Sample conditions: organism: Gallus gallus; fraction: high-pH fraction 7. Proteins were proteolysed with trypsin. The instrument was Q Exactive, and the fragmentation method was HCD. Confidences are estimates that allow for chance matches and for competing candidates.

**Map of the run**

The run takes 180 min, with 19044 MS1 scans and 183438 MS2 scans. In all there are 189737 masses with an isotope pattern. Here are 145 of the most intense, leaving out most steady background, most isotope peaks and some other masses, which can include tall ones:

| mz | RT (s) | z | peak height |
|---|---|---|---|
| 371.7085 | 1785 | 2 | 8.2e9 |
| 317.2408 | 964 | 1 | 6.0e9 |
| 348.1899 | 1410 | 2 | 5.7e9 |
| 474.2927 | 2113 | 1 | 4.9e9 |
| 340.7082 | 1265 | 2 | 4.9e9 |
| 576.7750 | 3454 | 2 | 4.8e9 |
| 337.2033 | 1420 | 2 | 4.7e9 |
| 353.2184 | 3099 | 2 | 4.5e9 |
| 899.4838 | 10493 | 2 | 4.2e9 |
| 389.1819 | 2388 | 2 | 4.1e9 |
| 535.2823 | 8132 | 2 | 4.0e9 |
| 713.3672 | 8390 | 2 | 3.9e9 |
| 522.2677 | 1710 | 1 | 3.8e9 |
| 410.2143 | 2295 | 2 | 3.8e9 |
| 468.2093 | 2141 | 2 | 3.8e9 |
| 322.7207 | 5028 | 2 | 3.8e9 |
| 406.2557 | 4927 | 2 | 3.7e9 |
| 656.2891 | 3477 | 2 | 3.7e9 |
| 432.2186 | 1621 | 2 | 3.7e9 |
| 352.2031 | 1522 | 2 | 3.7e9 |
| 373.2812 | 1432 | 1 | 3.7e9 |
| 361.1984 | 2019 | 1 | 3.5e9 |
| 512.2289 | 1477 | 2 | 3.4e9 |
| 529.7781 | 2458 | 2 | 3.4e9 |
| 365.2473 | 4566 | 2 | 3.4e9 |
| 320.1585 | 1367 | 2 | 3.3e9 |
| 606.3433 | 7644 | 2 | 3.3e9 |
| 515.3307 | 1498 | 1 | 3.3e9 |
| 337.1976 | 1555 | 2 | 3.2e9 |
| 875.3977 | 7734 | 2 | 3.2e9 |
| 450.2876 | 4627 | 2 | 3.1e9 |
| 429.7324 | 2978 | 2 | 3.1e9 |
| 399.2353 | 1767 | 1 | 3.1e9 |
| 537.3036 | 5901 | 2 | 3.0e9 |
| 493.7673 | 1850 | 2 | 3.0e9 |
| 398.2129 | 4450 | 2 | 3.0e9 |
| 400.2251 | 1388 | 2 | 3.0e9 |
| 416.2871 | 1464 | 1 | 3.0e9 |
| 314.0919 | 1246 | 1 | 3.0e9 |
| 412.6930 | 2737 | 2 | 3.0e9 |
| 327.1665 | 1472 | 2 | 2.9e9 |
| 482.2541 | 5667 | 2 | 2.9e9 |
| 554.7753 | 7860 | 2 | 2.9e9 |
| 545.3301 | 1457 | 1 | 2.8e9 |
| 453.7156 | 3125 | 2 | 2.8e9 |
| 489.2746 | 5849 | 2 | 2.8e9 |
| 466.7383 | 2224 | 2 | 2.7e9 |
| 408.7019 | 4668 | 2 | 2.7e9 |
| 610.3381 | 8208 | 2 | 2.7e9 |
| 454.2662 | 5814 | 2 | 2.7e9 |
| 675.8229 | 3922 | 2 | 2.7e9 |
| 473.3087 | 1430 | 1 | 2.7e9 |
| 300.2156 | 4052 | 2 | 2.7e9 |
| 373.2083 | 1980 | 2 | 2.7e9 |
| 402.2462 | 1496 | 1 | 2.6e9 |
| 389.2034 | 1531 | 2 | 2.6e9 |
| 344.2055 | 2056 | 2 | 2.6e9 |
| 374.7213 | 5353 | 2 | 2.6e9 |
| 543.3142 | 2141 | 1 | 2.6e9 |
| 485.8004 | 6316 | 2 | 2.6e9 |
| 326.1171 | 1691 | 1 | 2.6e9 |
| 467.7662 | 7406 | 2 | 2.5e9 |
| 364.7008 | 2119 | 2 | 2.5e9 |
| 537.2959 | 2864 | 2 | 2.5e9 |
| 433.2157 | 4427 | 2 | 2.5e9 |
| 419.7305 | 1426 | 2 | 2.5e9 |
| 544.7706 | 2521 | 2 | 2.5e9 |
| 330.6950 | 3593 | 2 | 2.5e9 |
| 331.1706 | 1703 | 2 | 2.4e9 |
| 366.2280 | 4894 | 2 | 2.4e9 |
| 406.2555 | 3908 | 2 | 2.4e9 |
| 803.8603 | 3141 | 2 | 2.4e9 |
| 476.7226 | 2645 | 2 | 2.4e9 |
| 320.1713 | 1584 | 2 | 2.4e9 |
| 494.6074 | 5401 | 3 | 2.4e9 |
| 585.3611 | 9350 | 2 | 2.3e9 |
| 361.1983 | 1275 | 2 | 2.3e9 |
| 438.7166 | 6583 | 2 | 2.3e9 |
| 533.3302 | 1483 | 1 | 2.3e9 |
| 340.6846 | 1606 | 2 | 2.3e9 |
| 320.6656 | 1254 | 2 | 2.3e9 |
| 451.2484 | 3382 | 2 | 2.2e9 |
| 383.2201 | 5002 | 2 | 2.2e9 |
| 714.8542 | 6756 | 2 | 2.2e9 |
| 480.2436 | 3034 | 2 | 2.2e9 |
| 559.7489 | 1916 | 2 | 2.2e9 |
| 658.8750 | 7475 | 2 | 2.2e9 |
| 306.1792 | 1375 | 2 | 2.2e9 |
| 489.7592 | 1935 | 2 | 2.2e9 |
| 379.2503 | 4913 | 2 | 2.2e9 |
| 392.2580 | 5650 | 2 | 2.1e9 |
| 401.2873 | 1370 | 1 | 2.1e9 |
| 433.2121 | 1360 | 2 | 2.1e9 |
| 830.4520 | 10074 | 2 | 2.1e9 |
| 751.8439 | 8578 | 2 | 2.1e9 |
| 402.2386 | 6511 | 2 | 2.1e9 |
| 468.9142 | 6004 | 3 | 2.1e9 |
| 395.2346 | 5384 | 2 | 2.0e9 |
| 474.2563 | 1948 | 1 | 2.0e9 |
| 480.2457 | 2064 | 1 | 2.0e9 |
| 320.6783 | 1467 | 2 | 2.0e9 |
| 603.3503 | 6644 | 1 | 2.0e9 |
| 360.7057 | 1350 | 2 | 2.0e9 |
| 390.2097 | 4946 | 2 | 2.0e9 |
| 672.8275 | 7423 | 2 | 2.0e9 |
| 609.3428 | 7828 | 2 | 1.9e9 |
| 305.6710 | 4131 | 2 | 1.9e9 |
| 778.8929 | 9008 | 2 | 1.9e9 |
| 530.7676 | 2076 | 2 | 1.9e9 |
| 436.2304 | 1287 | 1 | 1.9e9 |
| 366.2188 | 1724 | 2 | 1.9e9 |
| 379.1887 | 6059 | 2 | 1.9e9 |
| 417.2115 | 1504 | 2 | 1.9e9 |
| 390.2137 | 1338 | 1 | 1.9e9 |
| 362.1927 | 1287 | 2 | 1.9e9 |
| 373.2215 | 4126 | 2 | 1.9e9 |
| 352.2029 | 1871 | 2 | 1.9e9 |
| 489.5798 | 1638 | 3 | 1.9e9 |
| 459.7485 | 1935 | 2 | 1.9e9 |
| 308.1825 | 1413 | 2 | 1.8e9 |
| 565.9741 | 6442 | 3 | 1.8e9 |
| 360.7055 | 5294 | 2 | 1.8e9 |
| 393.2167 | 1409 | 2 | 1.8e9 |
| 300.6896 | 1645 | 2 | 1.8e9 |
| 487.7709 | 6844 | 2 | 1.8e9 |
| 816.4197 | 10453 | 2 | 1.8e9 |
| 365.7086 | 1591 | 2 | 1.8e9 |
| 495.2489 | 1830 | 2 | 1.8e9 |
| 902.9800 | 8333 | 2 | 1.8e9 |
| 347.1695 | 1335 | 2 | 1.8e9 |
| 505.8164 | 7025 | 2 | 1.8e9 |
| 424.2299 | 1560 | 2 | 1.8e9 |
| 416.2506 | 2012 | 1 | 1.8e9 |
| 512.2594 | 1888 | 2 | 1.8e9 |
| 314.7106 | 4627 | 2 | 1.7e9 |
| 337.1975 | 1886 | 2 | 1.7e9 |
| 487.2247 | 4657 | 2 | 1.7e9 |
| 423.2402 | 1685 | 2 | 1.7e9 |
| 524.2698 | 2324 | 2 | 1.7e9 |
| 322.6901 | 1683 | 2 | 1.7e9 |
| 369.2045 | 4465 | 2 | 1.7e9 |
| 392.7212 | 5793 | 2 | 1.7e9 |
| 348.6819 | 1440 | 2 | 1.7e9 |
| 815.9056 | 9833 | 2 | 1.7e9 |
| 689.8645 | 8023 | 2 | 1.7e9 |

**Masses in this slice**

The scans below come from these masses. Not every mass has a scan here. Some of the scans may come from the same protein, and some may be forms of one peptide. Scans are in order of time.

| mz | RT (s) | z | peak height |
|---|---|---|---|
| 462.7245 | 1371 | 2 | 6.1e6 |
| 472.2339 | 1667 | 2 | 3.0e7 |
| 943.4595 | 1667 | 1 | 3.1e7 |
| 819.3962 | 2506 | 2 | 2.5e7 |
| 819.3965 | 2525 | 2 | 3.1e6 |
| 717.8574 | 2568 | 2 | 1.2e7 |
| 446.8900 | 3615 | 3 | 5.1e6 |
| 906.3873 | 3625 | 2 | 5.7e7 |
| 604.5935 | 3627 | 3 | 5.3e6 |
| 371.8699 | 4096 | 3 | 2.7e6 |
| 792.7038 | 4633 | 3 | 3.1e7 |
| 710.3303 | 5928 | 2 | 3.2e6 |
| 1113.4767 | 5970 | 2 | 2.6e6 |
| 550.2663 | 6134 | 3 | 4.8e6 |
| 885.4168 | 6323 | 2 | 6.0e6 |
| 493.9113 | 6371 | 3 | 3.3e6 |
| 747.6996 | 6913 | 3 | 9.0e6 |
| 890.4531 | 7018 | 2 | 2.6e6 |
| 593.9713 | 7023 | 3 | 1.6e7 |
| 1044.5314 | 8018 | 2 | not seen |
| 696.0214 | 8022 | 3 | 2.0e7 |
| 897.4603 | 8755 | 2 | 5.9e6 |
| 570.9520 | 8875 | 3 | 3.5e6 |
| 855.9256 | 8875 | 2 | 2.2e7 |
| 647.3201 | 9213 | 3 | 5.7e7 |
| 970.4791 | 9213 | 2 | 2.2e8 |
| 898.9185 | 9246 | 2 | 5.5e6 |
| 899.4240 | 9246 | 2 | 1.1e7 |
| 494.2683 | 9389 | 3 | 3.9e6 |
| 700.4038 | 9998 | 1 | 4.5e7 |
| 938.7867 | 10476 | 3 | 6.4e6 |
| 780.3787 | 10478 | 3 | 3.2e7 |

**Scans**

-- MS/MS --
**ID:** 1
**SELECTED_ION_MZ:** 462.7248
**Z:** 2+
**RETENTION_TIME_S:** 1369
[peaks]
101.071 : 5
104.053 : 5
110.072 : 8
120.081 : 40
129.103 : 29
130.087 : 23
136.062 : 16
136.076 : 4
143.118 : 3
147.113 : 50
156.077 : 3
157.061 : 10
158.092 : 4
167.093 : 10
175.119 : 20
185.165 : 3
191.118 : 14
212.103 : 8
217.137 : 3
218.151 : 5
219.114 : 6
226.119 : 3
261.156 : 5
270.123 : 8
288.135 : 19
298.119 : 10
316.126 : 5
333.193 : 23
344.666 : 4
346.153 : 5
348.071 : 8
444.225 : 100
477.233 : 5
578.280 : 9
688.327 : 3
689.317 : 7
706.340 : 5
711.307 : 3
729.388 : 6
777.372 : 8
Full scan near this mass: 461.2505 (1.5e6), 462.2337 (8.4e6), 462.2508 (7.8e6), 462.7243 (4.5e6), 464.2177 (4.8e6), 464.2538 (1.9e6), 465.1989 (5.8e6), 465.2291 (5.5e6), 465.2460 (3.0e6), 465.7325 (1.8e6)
Explained peaks: 147.11 y1, 261.16 y2, 477.23 y4, 578.28 y5, 706.34 y6, 777.37 y7, 219.11 b2, 129.10 y1-H2O, 130.09 y1-NH3, 688.33 y6-H2O, 689.32 y6-NH3, 344.67 y6-H2O^2, 191.12 a2, 101.07 imm(Q), 120.08 imm(F)
Hits:
1. FAQTSENK (confidence 0.99)

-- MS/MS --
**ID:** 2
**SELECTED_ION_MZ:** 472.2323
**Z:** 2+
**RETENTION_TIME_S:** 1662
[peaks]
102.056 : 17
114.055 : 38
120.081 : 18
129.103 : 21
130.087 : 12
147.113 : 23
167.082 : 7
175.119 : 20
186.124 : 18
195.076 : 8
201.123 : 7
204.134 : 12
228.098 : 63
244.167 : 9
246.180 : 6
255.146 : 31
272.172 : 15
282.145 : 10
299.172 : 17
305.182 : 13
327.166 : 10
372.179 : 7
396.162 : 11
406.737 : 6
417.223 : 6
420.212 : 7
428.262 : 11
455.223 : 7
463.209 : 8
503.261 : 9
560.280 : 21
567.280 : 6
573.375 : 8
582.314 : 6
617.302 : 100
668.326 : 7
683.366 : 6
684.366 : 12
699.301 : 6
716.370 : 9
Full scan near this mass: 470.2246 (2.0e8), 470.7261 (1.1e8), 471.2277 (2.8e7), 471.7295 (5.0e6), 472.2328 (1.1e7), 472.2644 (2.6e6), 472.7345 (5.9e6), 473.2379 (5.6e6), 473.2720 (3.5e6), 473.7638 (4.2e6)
Explained peaks: 147.11 y1, 204.13 y2, 503.26 y7, 560.28 y8, 617.30 y9, 716.37 y10, 114.06 b1, 228.10 b2, 327.17 b3, 129.10 y1-H2O, 130.09 y1-NH3, 186.12 y2-H2O, 299.17 a3
Hits:
1. (ac)-ANVGGGGGGAGK (confidence 0.99)

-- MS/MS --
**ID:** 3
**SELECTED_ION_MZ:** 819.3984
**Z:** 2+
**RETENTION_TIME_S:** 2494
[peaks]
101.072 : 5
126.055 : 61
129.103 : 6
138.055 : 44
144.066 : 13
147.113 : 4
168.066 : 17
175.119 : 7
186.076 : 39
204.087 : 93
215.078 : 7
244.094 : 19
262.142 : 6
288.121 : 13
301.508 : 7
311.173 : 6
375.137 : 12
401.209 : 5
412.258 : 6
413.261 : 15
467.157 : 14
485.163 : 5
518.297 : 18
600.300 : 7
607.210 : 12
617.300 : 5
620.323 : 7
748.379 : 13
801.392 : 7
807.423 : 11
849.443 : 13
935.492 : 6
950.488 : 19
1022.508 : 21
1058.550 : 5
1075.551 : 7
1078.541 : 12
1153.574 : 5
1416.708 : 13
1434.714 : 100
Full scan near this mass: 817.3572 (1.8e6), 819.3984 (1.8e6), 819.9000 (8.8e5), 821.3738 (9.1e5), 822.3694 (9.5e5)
Explained peaks: 147.11 y1, 262.14 y2, 620.32 y6, 748.38 y7, 849.44 y8, 950.49 y9, 1078.54 y10, 244.09 b2, 129.10 y1-H2O, 138.06 oxonium HexNAc fragment, 144.07 oxonium HexNAc fragment, 168.07 oxonium HexNAc-2H2O, 186.08 oxonium HexNAc-H2O, 204.09 oxonium HexNAc, 1434.71 Y0, 101.07 imm(Q)
Hits:
1. ENIQTTQSTAVDK with O-linked sugar of composition HexNAc1 (+203.079 Da); the site is not settled (confidence 0.90)

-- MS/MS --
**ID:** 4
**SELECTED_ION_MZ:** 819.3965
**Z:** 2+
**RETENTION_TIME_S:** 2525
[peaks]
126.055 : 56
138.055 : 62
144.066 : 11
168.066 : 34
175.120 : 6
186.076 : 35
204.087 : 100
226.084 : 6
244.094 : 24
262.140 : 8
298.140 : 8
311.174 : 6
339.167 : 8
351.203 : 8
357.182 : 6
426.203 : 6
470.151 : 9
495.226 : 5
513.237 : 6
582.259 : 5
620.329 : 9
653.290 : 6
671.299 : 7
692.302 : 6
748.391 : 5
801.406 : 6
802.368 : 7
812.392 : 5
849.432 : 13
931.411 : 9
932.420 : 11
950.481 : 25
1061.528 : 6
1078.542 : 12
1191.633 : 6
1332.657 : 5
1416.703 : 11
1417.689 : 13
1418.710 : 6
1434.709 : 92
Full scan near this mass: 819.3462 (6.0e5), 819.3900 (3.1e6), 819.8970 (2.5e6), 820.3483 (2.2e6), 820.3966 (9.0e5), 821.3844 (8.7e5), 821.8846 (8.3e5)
Explained peaks: 262.14 y2, 620.33 y6, 748.39 y7, 849.43 y8, 950.48 y9, 1078.54 y10, 1191.63 y11, 244.09 b2, 357.18 b3, 1061.53 y10-NH3, 226.08 b2-H2O, 339.17 b3-H2O, 138.06 oxonium HexNAc fragment, 144.07 oxonium HexNAc fragment, 168.07 oxonium HexNAc-2H2O, 186.08 oxonium HexNAc-H2O, 204.09 oxonium HexNAc, 1434.71 Y0
Hits:
1. ENIQTTQSTAVDK + O-linked sugar of composition HexNAc1 (+203.079 Da) (site open) (confidence 0.90)

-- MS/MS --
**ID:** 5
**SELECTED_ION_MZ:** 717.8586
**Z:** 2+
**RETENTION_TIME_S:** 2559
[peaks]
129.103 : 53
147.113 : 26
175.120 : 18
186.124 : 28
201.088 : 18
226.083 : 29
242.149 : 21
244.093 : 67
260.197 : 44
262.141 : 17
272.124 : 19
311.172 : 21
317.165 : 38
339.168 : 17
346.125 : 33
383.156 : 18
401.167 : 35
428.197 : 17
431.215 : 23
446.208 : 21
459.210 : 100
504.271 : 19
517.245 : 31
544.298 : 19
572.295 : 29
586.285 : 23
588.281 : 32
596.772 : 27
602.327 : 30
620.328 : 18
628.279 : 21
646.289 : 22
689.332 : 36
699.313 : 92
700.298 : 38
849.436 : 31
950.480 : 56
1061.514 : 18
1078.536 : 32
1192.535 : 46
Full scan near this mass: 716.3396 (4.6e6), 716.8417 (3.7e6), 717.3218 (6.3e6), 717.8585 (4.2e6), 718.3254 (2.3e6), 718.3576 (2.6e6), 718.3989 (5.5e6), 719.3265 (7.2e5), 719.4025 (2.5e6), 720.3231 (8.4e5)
Explained peaks: 147.11 y1, 262.14 y2, 620.33 y6, 849.44 y8, 950.48 y9, 1078.54 y10, 244.09 b2, 586.29 b5, 129.10 y1-H2O, 1061.51 y10-NH3, 226.08 b2-H2O, 339.17 b3-H2O
Hits:
1. ENIQTTQSTAVDK (confidence 0.99)

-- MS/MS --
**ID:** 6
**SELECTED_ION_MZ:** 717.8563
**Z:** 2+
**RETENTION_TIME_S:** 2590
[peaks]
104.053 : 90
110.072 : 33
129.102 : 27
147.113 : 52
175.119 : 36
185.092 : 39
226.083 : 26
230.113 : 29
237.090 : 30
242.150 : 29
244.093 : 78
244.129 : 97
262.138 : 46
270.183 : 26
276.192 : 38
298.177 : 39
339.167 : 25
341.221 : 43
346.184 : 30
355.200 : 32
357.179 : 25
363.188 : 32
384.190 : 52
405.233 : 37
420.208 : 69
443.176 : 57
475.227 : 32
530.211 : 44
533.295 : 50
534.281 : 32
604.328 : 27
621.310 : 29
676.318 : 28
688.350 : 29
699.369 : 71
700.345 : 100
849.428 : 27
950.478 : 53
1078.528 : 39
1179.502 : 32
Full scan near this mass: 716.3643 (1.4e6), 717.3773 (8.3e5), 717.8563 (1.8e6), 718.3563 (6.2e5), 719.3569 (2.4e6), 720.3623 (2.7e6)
The same precursor as scan 5. Shared peaks include scan 5's b2, y1, y2, y8, y9 and y10.
Explained peaks: 147.11 y1, 262.14 y2, 533.30 y5, 849.43 y8, 950.48 y9, 1078.53 y10, 244.09 b2, 357.18 b3, 129.10 y1-H2O, 244.13 y2-H2O, 226.08 b2-H2O, 339.17 b3-H2O
Hits:
1. ENIQTTQSTAVDK (confidence 0.99)

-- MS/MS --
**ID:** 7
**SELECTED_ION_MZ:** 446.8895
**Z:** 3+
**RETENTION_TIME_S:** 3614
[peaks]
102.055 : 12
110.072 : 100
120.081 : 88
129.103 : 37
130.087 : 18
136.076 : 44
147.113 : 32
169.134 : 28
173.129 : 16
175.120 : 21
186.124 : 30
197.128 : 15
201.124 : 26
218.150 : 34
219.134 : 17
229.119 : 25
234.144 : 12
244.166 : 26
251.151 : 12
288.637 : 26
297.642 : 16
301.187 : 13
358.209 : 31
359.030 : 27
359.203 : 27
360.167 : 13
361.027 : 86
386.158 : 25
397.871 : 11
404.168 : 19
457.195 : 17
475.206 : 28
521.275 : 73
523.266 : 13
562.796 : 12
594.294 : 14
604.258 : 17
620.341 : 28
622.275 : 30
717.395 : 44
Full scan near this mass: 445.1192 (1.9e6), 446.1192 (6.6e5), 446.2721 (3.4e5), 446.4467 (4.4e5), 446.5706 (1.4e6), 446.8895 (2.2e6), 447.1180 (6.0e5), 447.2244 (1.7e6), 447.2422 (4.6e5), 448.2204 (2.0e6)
Explained peaks: 147.11 y1, 244.17 y2, 301.19 y3, 358.21 y4, 521.28 y5, 620.34 y6, 717.40 y7, 359.20 y7^2, 404.17 b3, 475.21 b4, 622.28 b5, 360.17 b6^2, 129.10 y1-H2O, 130.09 y1-NH3, 386.16 b3-H2O, 457.20 b4-H2O, 604.26 b5-H2O, 102.06 a1, 169.13 internal PV-CO, 197.13 internal PV, 110.07 imm(H), 120.08 imm(F), 136.08 imm(Y)
Hits:
1. EHHAFPVYGGPK (confidence 0.99)

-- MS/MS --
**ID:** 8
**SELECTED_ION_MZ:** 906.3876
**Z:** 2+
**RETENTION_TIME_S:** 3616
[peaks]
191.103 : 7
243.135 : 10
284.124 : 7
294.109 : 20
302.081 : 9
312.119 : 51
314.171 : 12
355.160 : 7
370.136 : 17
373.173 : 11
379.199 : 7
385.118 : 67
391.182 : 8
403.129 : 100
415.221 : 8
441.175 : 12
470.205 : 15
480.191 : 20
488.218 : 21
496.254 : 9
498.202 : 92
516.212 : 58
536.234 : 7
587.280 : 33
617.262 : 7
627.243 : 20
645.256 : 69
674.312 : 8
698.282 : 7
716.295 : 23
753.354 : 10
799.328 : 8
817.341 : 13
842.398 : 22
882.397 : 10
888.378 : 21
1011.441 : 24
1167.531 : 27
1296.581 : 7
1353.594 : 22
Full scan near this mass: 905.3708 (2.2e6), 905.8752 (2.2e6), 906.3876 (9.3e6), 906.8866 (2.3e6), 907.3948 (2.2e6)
Explained peaks: 496.25 y4, 753.35 y6, 882.40 y7, 1011.44 y8, 1167.53 y10, 1296.58 y11, 1353.59 y12, 645.26 b8, 370.14 b5-H2O, 441.18 b6-H2O, 627.24 b8-H2O
Hits:
1. EGSGGAGEGVEEQESSFR (confidence 0.90)

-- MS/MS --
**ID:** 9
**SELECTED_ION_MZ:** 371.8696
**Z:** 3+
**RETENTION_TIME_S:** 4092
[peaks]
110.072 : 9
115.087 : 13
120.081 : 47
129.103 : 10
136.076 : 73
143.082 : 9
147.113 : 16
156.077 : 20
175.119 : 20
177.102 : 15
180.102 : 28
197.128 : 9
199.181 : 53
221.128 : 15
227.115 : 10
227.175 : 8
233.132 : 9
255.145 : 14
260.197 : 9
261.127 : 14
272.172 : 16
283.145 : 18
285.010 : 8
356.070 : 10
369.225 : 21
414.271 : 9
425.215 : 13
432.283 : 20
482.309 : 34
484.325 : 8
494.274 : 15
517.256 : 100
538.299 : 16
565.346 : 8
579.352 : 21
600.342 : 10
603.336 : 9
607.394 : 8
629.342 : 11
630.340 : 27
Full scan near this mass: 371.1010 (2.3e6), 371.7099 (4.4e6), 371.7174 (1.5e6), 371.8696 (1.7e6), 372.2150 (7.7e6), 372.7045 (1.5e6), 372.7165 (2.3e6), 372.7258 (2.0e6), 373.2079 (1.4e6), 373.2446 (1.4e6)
Explained peaks: 175.12 y1, 272.17 y2, 603.34 y5, 255.15 y2-NH3, 110.07 imm(H)
Hits:
1. NWIPPPHPR (confidence 0.50)

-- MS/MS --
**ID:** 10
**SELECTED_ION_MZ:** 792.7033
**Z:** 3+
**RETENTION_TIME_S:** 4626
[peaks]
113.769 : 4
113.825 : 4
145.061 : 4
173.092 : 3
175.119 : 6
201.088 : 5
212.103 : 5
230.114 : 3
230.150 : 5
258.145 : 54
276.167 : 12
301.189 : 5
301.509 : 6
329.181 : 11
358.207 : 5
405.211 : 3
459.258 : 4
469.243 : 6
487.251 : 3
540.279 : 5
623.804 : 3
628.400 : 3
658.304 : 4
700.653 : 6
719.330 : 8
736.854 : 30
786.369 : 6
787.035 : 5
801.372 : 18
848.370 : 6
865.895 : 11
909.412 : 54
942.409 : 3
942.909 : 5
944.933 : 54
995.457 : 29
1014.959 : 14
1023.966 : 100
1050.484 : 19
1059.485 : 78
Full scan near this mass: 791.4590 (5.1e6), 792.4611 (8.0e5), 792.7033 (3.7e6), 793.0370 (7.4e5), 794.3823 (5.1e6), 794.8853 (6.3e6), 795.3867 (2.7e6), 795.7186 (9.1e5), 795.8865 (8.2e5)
Explained peaks: no assignments
Hits: no reliable match

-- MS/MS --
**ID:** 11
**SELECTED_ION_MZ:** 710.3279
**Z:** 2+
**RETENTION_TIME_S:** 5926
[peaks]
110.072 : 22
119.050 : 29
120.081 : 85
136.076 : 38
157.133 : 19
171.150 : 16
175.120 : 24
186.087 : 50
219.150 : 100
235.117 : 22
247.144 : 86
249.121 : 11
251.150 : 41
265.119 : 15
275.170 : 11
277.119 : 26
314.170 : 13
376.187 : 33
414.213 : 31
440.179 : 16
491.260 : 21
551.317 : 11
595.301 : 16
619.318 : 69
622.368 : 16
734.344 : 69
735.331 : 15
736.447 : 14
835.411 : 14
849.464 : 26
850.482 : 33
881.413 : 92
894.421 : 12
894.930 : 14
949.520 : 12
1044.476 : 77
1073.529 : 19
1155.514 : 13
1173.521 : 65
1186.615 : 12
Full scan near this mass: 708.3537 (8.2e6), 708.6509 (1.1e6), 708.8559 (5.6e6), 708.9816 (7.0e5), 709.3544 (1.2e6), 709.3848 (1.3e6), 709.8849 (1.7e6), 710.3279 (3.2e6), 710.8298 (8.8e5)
Explained peaks: 175.12 y1, 491.26 y4, 619.32 y6, 734.34 y7, 881.41 y8, 1044.48 y9, 1173.52 y10, 247.14 b2, 376.19 b3, 1155.51 y10-H2O, 219.15 a2, 277.12 internal FE, 440.18 internal FEY, 120.08 imm(F), 136.08 imm(Y)
Hits:
1. VFEYFDGATSQR (confidence 0.98)

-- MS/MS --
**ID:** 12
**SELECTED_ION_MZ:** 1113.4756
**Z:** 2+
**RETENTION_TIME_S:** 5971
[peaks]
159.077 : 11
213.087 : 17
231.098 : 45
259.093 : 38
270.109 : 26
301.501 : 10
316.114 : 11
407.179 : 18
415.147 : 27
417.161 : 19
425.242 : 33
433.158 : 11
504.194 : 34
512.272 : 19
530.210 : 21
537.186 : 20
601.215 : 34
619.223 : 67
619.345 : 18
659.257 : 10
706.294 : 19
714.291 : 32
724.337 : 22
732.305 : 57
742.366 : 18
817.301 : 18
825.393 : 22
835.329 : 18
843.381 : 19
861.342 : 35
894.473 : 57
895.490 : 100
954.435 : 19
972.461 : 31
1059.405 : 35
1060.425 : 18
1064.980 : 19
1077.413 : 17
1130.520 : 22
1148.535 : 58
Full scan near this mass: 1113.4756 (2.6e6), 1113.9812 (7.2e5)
Explained peaks: 407.18 y4, 1148.54 y11, 433.16 b4, 504.19 b5, 619.22 b6, 732.31 b7, 861.34 b8, 1077.41 b10, 159.08 y2-H2O, 706.29 y7-H2O, 835.33 y8-H2O, 1130.52 y11-H2O, 415.15 b4-H2O, 601.22 b6-H2O, 714.29 b7-H2O, 1059.41 b10-H2O, 213.09 internal TE-H2O, 231.10 internal TE, 316.11 internal EAD, 417.16 internal DTEA, 425.24 internal EPVV, 512.27 internal PVVES
Hits:
1. SDTEADIESEPVVESTETEGT selected as M+1 (confidence 0.90)

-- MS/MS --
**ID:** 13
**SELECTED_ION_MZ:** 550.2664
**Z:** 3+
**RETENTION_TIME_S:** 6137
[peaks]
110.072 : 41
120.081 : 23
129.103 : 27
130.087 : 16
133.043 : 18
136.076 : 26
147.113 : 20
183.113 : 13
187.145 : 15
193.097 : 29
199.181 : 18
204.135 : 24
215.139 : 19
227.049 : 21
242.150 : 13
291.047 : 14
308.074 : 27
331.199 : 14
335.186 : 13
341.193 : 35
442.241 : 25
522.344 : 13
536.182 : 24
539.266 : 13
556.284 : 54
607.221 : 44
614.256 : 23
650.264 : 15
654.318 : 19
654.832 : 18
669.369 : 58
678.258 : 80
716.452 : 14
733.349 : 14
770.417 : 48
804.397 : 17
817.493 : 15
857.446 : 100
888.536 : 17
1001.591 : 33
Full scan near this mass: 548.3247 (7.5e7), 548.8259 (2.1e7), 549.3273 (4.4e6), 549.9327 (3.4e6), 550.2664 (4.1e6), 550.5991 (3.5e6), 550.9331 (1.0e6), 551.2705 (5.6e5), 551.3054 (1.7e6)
Explained peaks: no assignments
Hits: no reliable match

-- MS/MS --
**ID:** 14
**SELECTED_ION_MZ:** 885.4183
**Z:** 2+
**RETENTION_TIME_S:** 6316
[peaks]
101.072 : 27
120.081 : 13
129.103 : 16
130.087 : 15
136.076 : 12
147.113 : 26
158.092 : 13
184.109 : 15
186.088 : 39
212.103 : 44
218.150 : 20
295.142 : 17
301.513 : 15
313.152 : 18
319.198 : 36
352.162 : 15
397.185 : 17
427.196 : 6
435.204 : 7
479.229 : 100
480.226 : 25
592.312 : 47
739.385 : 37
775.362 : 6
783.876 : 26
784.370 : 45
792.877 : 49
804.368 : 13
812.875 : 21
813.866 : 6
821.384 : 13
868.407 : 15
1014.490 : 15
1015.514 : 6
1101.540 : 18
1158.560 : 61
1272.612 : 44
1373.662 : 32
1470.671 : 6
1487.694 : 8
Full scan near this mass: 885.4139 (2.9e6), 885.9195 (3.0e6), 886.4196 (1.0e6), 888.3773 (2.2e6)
Explained peaks: 147.11 y1, 218.15 y2, 319.20 y3, 479.23 y4, 592.31 y5, 739.39 y6, 1101.54 y9, 1158.56 y10, 1272.61 y11, 1373.66 y12, 792.88 y15^2, 186.09 b2, 397.19 b5, 129.10 y1-H2O, 130.09 y1-NH3, 783.88 y15-H2O^2, 784.37 y15-NH3^2, 480.23 b6-H2O, 158.09 a2, 212.10 internal GPG, 295.14 internal FF, 313.15 internal GPGT, 427.20 internal PGTNG, 101.07 imm(Q), 120.08 imm(F)
Hits:
1. NAGPGTNGSQFFIC(cam)TAK (confidence 0.90)
2. NAPGGTNGSQFFIC(cam)TAK (confidence 0.10)
Two adjacent residues could be the other way round.

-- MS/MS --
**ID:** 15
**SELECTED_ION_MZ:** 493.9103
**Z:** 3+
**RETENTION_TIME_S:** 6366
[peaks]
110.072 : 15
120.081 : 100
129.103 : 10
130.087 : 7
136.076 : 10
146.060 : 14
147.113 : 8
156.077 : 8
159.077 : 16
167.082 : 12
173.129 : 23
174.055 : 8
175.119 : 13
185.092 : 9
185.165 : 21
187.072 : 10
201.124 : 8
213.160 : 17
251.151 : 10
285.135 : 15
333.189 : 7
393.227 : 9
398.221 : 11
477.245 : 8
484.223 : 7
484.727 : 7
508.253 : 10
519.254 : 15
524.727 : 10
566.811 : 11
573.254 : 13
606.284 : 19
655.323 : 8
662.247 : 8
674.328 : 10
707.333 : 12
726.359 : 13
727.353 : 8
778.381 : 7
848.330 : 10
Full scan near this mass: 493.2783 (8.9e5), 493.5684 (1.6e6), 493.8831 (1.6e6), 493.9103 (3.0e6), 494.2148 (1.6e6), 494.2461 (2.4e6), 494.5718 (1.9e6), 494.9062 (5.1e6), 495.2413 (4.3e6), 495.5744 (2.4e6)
Explained peaks: 175.12 y1, 333.19 y3, 519.25 y5, 606.28 y6, 707.33 y7, 251.15 b2, 398.22 b3, 674.33 b5, 159.08 internal SA, 173.13 internal VT-CO, 187.07 internal GE, 201.12 internal VT, 285.14 internal HF, 110.07 imm(H), 120.08 imm(F)
Hits:
1. LHFEFVTSGESAR (confidence 0.99)

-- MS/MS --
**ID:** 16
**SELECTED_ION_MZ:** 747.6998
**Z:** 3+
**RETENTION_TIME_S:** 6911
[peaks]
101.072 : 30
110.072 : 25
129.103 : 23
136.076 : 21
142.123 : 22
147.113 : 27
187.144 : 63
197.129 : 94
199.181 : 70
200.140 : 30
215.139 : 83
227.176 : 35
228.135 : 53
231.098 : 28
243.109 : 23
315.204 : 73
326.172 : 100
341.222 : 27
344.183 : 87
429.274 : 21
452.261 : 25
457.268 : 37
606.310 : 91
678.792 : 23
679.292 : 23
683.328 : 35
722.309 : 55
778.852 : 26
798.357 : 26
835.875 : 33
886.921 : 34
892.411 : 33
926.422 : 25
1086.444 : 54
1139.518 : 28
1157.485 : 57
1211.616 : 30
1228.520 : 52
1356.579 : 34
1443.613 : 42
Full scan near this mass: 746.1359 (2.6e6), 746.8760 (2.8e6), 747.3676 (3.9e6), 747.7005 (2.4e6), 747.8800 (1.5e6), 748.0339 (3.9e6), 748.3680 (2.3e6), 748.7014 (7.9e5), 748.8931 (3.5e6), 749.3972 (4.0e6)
Explained peaks: 147.11 y1, 315.20 y3, 452.26 y4, 683.33 y6, 798.36 y7, 926.42 y8, 1086.44 y9, 1157.49 y10, 1228.52 y11, 1356.58 y13, 678.79 y13^2, 1443.61 y14, 722.31 y14^2, 778.85 y15^2, 835.88 y16^2, 892.41 y17^2, 215.14 b2, 344.18 b3, 457.27 b4, 129.10 y1-H2O, 200.14 y2-H2O, 197.13 b2-H2O, 326.17 b3-H2O, 187.14 a2, 429.27 a4, 199.18 internal IL-CO, 227.18 internal IL, 228.14 internal LN, 231.10 internal TE, 341.22 internal ILN, 101.07 imm(Q), 110.07 imm(H), 679.29 y13^2 13C
Hits:
1. LTEILNLSGAAAC(cam)QDAC(cam)HPAK selected as M+1 (confidence 0.99)

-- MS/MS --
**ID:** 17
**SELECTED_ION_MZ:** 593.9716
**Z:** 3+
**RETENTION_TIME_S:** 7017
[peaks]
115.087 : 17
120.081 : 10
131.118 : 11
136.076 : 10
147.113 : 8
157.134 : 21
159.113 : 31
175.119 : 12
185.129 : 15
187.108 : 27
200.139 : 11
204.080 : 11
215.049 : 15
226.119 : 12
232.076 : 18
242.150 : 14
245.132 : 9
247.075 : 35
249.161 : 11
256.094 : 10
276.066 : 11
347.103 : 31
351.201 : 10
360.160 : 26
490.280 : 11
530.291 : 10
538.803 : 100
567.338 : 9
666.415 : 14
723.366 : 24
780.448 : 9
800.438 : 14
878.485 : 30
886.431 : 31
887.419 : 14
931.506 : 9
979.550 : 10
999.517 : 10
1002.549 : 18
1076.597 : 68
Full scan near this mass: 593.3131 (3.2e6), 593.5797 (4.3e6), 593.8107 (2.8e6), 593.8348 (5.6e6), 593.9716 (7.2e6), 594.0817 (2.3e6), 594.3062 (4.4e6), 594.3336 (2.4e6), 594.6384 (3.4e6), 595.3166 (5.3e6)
Explained peaks: 175.12 y1, 780.45 y6, 979.55 y8, 490.28 y8^2, 1076.60 y9, 538.80 y9^2, 232.08 b2, 347.10 b3, 530.29 y9-NH3^2, 204.08 a2, 360.16 internal DML
Hits:
1. AC(cam)DMLIPAQNHLLQR (confidence 0.99)

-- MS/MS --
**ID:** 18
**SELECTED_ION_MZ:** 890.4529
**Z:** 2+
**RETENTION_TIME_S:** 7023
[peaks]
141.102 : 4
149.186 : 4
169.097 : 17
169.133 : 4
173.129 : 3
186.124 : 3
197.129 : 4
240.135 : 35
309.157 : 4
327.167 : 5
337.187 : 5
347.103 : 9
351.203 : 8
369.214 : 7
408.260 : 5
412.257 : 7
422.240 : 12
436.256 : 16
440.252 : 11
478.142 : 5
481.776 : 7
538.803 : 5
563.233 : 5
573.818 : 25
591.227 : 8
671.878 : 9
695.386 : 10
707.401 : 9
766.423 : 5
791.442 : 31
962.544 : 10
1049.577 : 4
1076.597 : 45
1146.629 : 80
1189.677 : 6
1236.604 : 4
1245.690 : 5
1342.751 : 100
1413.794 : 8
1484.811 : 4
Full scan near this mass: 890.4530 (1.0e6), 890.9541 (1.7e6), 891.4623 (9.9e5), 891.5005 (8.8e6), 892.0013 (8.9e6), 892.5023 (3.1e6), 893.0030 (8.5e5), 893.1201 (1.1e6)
Same neutral mass as scan 17, at another charge and at about the same time. Recurring here: scan 17's b3, y9 and y9^2.
Explained peaks: 1076.60 y9, 538.80 y9^2, 1189.68 y10, 347.10 b3, 478.14 b4, 591.23 b5, 563.23 a5
Hits:
1. AC(cam)DMLIPAQNHLLQR (confidence 0.65)

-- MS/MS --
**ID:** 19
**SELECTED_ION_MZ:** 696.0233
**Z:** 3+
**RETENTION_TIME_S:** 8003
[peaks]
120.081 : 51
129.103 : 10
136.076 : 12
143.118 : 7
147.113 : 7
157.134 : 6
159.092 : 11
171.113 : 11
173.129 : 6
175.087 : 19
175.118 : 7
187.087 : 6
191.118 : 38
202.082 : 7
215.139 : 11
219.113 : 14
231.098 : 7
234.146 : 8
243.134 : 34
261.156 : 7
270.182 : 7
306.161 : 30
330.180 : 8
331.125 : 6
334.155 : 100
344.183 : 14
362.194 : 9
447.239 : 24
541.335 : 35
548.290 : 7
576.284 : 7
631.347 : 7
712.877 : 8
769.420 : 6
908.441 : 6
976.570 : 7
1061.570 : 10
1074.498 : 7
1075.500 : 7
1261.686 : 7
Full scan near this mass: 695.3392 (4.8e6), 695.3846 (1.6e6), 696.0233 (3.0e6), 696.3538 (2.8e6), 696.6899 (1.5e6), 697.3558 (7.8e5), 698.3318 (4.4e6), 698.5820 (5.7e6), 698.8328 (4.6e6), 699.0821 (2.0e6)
Explained peaks: 147.11 y1, 234.15 y2, 541.34 y5, 1061.57 y9, 1261.69 y11, 631.35 y11^2, 712.88 y12^2, 769.42 y13^2, 219.11 b2, 129.10 y1-H2O, 191.12 a2, 331.13 internal NSE, 120.08 imm(F), 136.08 imm(Y)
Hits:
1. AFNSELYSLNDYKPPISK (confidence 0.90)

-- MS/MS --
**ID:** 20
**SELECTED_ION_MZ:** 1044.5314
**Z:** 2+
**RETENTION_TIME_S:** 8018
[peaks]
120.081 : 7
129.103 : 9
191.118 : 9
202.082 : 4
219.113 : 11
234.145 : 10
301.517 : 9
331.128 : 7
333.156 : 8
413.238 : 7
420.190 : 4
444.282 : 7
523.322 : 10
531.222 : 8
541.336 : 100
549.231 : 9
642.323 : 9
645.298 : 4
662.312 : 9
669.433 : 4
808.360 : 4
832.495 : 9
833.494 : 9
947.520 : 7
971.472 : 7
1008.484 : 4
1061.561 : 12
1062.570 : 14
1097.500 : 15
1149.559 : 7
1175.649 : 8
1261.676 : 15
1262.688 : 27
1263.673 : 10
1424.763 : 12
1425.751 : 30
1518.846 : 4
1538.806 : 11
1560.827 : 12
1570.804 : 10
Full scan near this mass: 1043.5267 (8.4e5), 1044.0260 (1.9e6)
Explained peaks: 234.15 y2, 444.28 y4, 541.34 y5, 669.43 y6, 832.50 y7, 947.52 y8, 1061.56 y9, 1261.68 y11, 219.11 b2, 333.16 b3, 420.19 b4, 549.23 b5, 662.31 b6, 129.10 y1-H2O, 523.32 y5-H2O, 531.22 b5-H2O, 808.36 b7-NH3, 191.12 a2, 202.08 internal NS, 331.13 internal NSE, 120.08 imm(F), 833.49 y7 13C, 1062.57 y9 13C, 1262.69 y11 13C
Hits:
1. AFNSELYSLNDYKPPISK selected as M+2 (confidence 0.99)

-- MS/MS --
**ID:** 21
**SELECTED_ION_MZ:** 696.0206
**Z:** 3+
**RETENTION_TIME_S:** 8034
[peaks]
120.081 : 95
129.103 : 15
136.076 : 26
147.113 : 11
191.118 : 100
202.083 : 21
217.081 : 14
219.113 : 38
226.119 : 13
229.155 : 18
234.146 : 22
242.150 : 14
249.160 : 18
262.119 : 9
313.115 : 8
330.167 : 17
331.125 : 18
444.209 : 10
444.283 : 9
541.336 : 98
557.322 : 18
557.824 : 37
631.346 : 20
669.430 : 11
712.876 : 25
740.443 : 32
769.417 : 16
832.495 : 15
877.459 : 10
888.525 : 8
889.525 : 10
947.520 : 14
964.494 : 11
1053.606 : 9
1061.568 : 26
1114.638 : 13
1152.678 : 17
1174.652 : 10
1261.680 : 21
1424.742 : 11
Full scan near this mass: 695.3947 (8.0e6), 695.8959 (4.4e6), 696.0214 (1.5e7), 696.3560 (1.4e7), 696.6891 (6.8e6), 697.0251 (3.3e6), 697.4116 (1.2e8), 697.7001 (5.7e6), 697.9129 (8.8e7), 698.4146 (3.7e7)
Same precursor as scan 19. Recurring here: scan 19's y1, y2, y5, y9, y11, y11^2, y12^2 and y13^2.
Explained peaks: 147.11 y1, 234.15 y2, 444.28 y4, 541.34 y5, 669.43 y6, 832.50 y7, 947.52 y8, 1061.57 y9, 1174.65 y10, 1261.68 y11, 631.35 y11^2, 1424.74 y12, 712.88 y12^2, 769.42 y13^2, 877.46 y15^2, 219.11 b2, 129.10 y1-H2O, 191.12 a2, 202.08 internal NS, 217.08 internal SE, 262.12 internal FN, 313.12 internal NSE-H2O, 330.17 internal SEL, 331.13 internal NSE, 444.21 internal NSEL, 120.08 imm(F), 136.08 imm(Y)
Hits:
1. AFNSELYSLNDYKPPISK (confidence 0.99)

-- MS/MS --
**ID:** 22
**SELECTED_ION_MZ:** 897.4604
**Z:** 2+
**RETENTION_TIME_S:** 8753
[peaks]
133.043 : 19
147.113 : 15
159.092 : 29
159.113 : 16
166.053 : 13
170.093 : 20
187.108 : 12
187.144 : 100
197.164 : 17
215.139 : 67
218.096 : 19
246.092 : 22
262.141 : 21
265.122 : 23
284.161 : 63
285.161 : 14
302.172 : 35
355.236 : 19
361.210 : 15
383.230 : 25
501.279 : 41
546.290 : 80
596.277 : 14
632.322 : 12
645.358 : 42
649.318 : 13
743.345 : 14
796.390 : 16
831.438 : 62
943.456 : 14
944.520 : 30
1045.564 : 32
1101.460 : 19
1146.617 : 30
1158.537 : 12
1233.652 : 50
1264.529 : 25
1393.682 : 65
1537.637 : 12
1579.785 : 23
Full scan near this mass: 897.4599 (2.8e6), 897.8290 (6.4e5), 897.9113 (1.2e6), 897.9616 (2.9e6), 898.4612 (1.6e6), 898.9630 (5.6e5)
Explained peaks: 147.11 y1, 262.14 y2, 361.21 y3, 546.29 y5, 645.36 y6, 831.44 y7, 944.52 y8, 1045.56 y9, 1146.62 y10, 1233.65 y11, 1393.68 y12, 1579.79 y14, 215.14 b2, 302.17 b3, 284.16 b3-H2O, 383.23 b4-H2O, 187.14 a2, 159.11 internal SV-CO, 187.11 internal SV, 133.04 imm(C(cam)), 159.09 imm(W)
Hits:
1. TLSVC(cam)STTLWVGQVDK (confidence 0.99)

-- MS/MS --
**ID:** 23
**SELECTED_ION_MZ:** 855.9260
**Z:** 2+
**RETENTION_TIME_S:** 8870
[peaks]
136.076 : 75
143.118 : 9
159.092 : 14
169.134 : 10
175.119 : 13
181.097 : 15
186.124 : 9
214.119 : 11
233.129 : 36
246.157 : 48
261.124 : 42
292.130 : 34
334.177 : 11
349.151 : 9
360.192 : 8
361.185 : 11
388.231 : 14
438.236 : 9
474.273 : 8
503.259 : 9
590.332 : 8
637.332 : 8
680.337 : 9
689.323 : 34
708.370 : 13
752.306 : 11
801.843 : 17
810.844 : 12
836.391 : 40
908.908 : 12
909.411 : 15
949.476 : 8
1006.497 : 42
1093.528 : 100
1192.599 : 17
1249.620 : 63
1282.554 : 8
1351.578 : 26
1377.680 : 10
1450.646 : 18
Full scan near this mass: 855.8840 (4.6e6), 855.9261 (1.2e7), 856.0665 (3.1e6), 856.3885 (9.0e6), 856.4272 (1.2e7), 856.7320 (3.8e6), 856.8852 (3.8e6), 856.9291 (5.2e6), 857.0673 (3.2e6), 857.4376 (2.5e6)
Explained peaks: 175.12 y1, 388.23 y3, 503.26 y4, 689.32 y6, 836.39 y7, 949.48 y8, 1006.50 y9, 1093.53 y10, 1192.60 y11, 1249.62 y12, 1377.68 y13, 334.18 b3, 680.34 y13-H2O^2, 143.12 a2, 186.12 internal NV-CO, 214.12 internal NV, 292.13 internal YQ, 349.15 internal YQG, 136.08 imm(Y)
Hits:
1. GLYQGVSGLFGEDNVR (confidence 0.99)

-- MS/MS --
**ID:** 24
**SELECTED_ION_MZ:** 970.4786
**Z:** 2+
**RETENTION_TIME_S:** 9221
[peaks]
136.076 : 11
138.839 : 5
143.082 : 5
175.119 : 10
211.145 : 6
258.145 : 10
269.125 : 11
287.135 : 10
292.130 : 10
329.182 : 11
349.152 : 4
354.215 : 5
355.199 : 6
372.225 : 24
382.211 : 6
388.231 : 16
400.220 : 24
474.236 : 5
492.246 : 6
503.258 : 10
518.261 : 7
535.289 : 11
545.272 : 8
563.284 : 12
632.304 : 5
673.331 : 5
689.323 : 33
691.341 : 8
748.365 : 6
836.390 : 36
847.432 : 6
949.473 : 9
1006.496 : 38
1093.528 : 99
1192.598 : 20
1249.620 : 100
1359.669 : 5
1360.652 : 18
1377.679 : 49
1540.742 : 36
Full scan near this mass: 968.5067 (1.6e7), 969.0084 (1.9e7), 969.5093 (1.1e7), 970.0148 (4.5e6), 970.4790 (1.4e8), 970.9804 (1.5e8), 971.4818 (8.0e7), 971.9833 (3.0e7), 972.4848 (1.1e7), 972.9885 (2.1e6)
Relative to scan 23, the neutral mass is about 229.11 Da heavier. Shared peaks include scan 23's y6, y7, y8, y9, y10, y11, y12 and y13. Shifted by that mass: that scan's b3 to 563.28 (b6 here).
Explained peaks: 175.12 y1, 388.23 y3, 503.26 y4, 632.30 y5, 689.32 y6, 836.39 y7, 949.47 y8, 1006.50 y9, 1093.53 y10, 1192.60 y11, 1249.62 y12, 1377.68 y13, 1540.74 y14, 143.08 b2, 287.14 b4, 400.22 b5, 563.28 b6, 691.34 b7, 748.37 b8, 847.43 b9, 1359.67 y13-H2O, 1360.65 y13-NH3, 269.13 b4-H2O, 382.21 b5-H2O, 545.27 b6-H2O, 673.33 b7-H2O, 372.23 a5, 535.29 a6, 258.15 internal SGL, 292.13 internal YQ, 329.18 internal ASGL, 349.15 internal YQG, 136.08 imm(Y)
Hits:
1. AASGLYQGVSGLFGEDNVR (confidence 0.99)

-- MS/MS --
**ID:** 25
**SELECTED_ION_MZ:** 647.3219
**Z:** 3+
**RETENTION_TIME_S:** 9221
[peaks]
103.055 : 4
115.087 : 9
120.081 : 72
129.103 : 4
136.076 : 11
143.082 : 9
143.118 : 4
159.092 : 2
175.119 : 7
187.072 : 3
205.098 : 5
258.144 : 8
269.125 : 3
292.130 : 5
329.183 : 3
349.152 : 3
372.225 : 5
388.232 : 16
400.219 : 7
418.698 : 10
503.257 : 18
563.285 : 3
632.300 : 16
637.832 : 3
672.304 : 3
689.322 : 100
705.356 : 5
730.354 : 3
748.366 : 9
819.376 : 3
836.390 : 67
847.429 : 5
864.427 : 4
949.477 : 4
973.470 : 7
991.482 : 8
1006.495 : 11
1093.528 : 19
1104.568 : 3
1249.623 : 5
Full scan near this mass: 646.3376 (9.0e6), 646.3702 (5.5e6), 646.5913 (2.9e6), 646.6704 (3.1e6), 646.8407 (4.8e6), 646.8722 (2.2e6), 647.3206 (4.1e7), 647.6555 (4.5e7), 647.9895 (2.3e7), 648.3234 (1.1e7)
The same neutral mass as scan 24, at another charge and at about the same time. The peaks in common include scan 24's y4, y5, y6, y7, y8, y9, y10 and y12.
Explained peaks: 175.12 y1, 388.23 y3, 503.26 y4, 632.30 y5, 689.32 y6, 836.39 y7, 418.70 y7^2, 949.48 y8, 1006.50 y9, 1093.53 y10, 1249.62 y12, 143.08 b2, 400.22 b5, 563.29 b6, 748.37 b8, 847.43 b9, 991.48 b11, 1104.57 b12, 269.13 b4-H2O, 730.35 b8-H2O, 973.47 b11-H2O, 115.09 a2, 372.23 a5, 187.07 internal GE, 205.10 internal FG, 258.14 internal SGL, 292.13 internal YQ, 329.18 internal ASGL, 349.15 internal YQG, 120.08 imm(F), 136.08 imm(Y)
Hits:
1. AASGLYQGVSGLFGEDNVR (confidence 0.99)

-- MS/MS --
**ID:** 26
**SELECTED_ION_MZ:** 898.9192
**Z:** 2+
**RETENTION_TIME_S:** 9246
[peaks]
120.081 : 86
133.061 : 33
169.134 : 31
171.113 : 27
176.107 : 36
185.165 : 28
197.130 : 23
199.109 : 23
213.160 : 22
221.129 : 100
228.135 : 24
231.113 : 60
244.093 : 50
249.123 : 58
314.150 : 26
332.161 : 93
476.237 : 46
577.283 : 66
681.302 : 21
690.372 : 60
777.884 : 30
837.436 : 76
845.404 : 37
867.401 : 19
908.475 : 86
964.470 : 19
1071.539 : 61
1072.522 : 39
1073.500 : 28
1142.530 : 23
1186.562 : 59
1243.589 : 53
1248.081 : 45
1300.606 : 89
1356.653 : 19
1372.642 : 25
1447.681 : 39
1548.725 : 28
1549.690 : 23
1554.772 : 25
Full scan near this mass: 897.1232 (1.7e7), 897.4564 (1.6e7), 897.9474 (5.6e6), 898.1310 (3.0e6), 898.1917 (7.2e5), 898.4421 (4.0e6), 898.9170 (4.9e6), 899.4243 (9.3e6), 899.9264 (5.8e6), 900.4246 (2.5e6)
Explained peaks: 476.24 y4, 577.28 y5, 690.37 y6, 837.44 y7, 908.48 y8, 1071.54 y9, 1186.56 y10, 1300.61 y11, 1447.68 y12, 1548.73 y13, 249.12 b2, 231.11 b2-H2O, 332.16 b3-H2O, 221.13 a2, 120.08 imm(F)
Hits:
1. FTTFNDYAFLTAEEK (confidence 0.99)

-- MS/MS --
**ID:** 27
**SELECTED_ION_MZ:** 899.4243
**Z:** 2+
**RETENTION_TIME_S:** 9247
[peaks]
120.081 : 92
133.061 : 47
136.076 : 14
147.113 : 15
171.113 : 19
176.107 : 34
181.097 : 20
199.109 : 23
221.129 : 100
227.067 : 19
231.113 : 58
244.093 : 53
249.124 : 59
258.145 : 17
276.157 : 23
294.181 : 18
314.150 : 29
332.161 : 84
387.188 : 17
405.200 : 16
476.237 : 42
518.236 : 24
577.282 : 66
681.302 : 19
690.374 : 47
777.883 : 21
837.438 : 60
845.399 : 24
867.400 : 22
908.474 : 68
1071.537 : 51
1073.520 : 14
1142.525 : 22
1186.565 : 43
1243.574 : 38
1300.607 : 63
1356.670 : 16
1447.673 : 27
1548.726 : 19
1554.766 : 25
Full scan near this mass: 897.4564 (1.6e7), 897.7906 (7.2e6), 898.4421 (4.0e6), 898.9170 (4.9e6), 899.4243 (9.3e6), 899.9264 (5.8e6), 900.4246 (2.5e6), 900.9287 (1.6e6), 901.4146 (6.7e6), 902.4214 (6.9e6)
Explained peaks: 147.11 y1, 276.16 y2, 405.20 y3, 476.24 y4, 577.28 y5, 690.37 y6, 837.44 y7, 908.47 y8, 1071.54 y9, 1186.57 y10, 1300.61 y11, 1447.67 y12, 1548.73 y13, 249.12 b2, 258.15 y2-H2O, 387.19 y3-H2O, 231.11 b2-H2O, 332.16 b3-H2O, 221.13 a2, 120.08 imm(F), 136.08 imm(Y)
Hits:
1. FTTFNDYAFLTAEEK selected as M+1 (confidence 0.99)

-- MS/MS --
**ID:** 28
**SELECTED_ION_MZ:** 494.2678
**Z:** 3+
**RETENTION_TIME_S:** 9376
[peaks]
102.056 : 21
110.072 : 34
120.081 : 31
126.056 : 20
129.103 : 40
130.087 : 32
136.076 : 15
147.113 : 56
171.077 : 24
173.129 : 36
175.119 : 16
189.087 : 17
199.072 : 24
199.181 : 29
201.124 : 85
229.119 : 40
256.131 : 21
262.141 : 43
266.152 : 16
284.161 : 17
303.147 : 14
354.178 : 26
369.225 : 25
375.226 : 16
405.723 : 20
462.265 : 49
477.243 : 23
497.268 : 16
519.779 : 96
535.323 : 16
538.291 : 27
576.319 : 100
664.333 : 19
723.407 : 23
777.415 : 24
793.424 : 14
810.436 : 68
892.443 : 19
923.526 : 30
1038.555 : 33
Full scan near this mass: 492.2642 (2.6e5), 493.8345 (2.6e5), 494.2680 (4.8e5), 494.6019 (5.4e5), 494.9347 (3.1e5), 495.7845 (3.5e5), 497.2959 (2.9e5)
Explained peaks: 147.11 y1, 262.14 y2, 375.23 y3, 538.29 y4, 723.41 y5, 810.44 y6, 405.72 y6^2, 923.53 y7, 462.27 y7^2, 1038.56 y8, 519.78 y8^2, 576.32 y9^2, 129.10 y1-H2O, 130.09 y1-NH3, 793.42 y6-NH3, 199.07 b2-H2O, 102.06 a1, 189.09 a2, 173.13 internal SI-CO, 201.12 internal SI, 229.12 internal LD, 136.08 imm(Y)
Hits:
1. ESILDLSK(cam)YIDK (confidence 0.90)

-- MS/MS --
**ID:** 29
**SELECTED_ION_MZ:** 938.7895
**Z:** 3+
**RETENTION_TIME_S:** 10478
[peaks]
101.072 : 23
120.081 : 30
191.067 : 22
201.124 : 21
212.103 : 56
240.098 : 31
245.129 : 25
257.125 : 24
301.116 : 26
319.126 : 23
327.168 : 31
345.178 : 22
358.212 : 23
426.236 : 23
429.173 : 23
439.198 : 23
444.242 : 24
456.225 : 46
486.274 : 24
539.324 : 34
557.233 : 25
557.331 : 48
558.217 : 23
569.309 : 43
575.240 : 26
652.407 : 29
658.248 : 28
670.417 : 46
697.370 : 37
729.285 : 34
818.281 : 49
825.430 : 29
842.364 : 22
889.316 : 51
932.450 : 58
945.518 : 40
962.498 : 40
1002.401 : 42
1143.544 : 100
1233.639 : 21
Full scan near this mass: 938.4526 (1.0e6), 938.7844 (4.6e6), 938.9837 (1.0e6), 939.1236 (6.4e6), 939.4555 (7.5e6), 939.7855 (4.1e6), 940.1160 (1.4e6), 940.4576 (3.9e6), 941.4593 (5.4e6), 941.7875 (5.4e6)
Explained peaks: 191.07 y2, 319.13 y3, 575.24 y5, 932.45 y8, 1143.54 y10, 345.18 b4, 444.24 b5, 557.33 b6, 670.42 b7, 301.12 y3-H2O, 429.17 y4-H2O, 557.23 y5-H2O, 558.22 y5-NH3, 327.17 b4-H2O, 426.24 b5-H2O, 539.32 b6-H2O, 652.41 b7-H2O, 212.10 internal PN, 245.13 internal PF, 257.13 internal QQ, 358.21 internal PFI, 456.23 internal PNPF, 486.27 internal VLIC(cam), 569.31 internal PNPFI, 658.25 internal PQDGME, 697.37 internal PNPFIQ, 101.07 imm(Q), 120.08 imm(F)
Hits:
1. GTSVVLIC(cam)PQDGMEAIPNPFIQQQDG (confidence 0.90)

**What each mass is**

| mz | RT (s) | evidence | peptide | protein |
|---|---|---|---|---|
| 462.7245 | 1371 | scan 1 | FAQTSENK | RSPRY1 |
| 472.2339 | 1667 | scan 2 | (ac)-ANVGGGGGGAGK | LSM7 |
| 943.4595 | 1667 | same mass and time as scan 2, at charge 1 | (ac)-ANVGGGGGGAGK | LSM7 |
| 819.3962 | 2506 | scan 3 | ENIQTTQSTAVDK with O-linked sugar of composition HexNAc1 (+203.079 Da) (unlocalised) | SCAF8 |
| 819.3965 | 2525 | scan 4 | ENIQTTQSTAVDK, carrying O-linked sugar of composition HexNAc1 (+203.079 Da) at an undetermined site | SCAF8 |
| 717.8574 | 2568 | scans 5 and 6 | ENIQTTQSTAVDK | SCAF8 |
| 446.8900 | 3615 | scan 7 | EHHAFPVYGGPK | SCAF8 |
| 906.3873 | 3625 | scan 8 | EGSGGAGEGVEEQESSFR | AKAP8 |
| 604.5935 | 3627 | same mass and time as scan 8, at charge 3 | EGSGGAGEGVEEQESSFR | AKAP8 |
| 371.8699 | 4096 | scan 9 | NWIPPPHPR (uncertain) | SCAF8, if the peptide is right |
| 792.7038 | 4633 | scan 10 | unknown | - |
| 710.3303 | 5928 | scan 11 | VFEYFDGATSQR | SCAF8 |
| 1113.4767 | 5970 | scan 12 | SDTEADIESEPVVESTETEGT selected as M+1 | SCAF8 |
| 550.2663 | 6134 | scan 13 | unknown | - |
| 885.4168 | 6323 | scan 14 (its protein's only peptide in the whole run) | NAGPGTNGSQFFIC(cam)TAK | Peptidyl-prolyl cis-trans isomerase (A0A3B6JEB6) (rests on one peptide) |
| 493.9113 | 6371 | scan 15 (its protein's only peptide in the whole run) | LHFEFVTSGESAR | RGP1 (rests on one peptide) |
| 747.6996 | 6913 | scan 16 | LTEILNLSGAAAC(cam)QDAC(cam)HPAK selected as M+1 | RSPRY1 |
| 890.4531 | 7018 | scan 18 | AC(cam)DMLIPAQNHLLQR (uncertain) | AKAP8, if the peptide is right |
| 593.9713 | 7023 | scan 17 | AC(cam)DMLIPAQNHLLQR | AKAP8 |
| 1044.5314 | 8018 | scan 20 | AFNSELYSLNDYKPPISK selected as M+2 | SCAF8 |
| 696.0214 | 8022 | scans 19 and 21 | AFNSELYSLNDYKPPISK | SCAF8 |
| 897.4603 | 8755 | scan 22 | TLSVC(cam)STTLWVGQVDK | SCAF8 |
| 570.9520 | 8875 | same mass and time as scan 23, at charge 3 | GLYQGVSGLFGEDNVR | BNAS1 |
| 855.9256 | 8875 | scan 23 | GLYQGVSGLFGEDNVR | BNAS1 |
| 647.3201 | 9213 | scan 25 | AASGLYQGVSGLFGEDNVR | BNAS1 |
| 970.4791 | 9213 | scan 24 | AASGLYQGVSGLFGEDNVR | BNAS1 |
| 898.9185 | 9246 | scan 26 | FTTFNDYAFLTAEEK | RSPRY1 |
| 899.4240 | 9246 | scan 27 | FTTFNDYAFLTAEEK selected as M+1 | RSPRY1 |
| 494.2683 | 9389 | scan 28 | ESILDLSK(cam)YIDK | LSM7 |
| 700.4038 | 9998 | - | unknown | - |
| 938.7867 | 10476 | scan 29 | GTSVVLIC(cam)PQDGMEAIPNPFIQQQDG | LSM7 |
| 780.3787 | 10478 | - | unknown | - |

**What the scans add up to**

- Scans 1, 16, 26 and 27: 3 peptides of Ring finger and SPRY domain containing 1 (RSPRY1, A0A8V0ZNT4). These scans cover residues 131-151, 206-213 and 444-458 of its 529 residues.
- Scans 2, 28 and 29: 3 peptides of LSM7 homolog, U6 small nuclear RNA and mRNA degradation associated (LSM7, A0A8V1A8B7). These scans cover residues 2-13, 23-34 and 67-92 of its 92 residues.
- Scans 3, 4, 5, 6, 7, 11, 12, 19, 20, 21 and 22: 6 peptides of SR-related CTD associated factor 8 (SCAF8, A0A8V0XMS6). These scans cover residues 6-23, 472-487, 611-623, 1189-1200, 1282-1293 and 1338-1358 of its 1358 residues. Scan 9 may belong here too.
- Scans 8 and 17: 2 peptides of A-kinase anchoring protein 8 (AKAP8, A0A8V0XM32). These scans cover residues 139-156 and 534-548 of its 781 residues. Scan 18 may belong here too.
- Scans 23, 24 and 25: 2 peptides of BASH/BLNK N-terminal associated protein 1 (BNAS1, Q25QX5). These scans cover residues 42-60 of its 237 residues.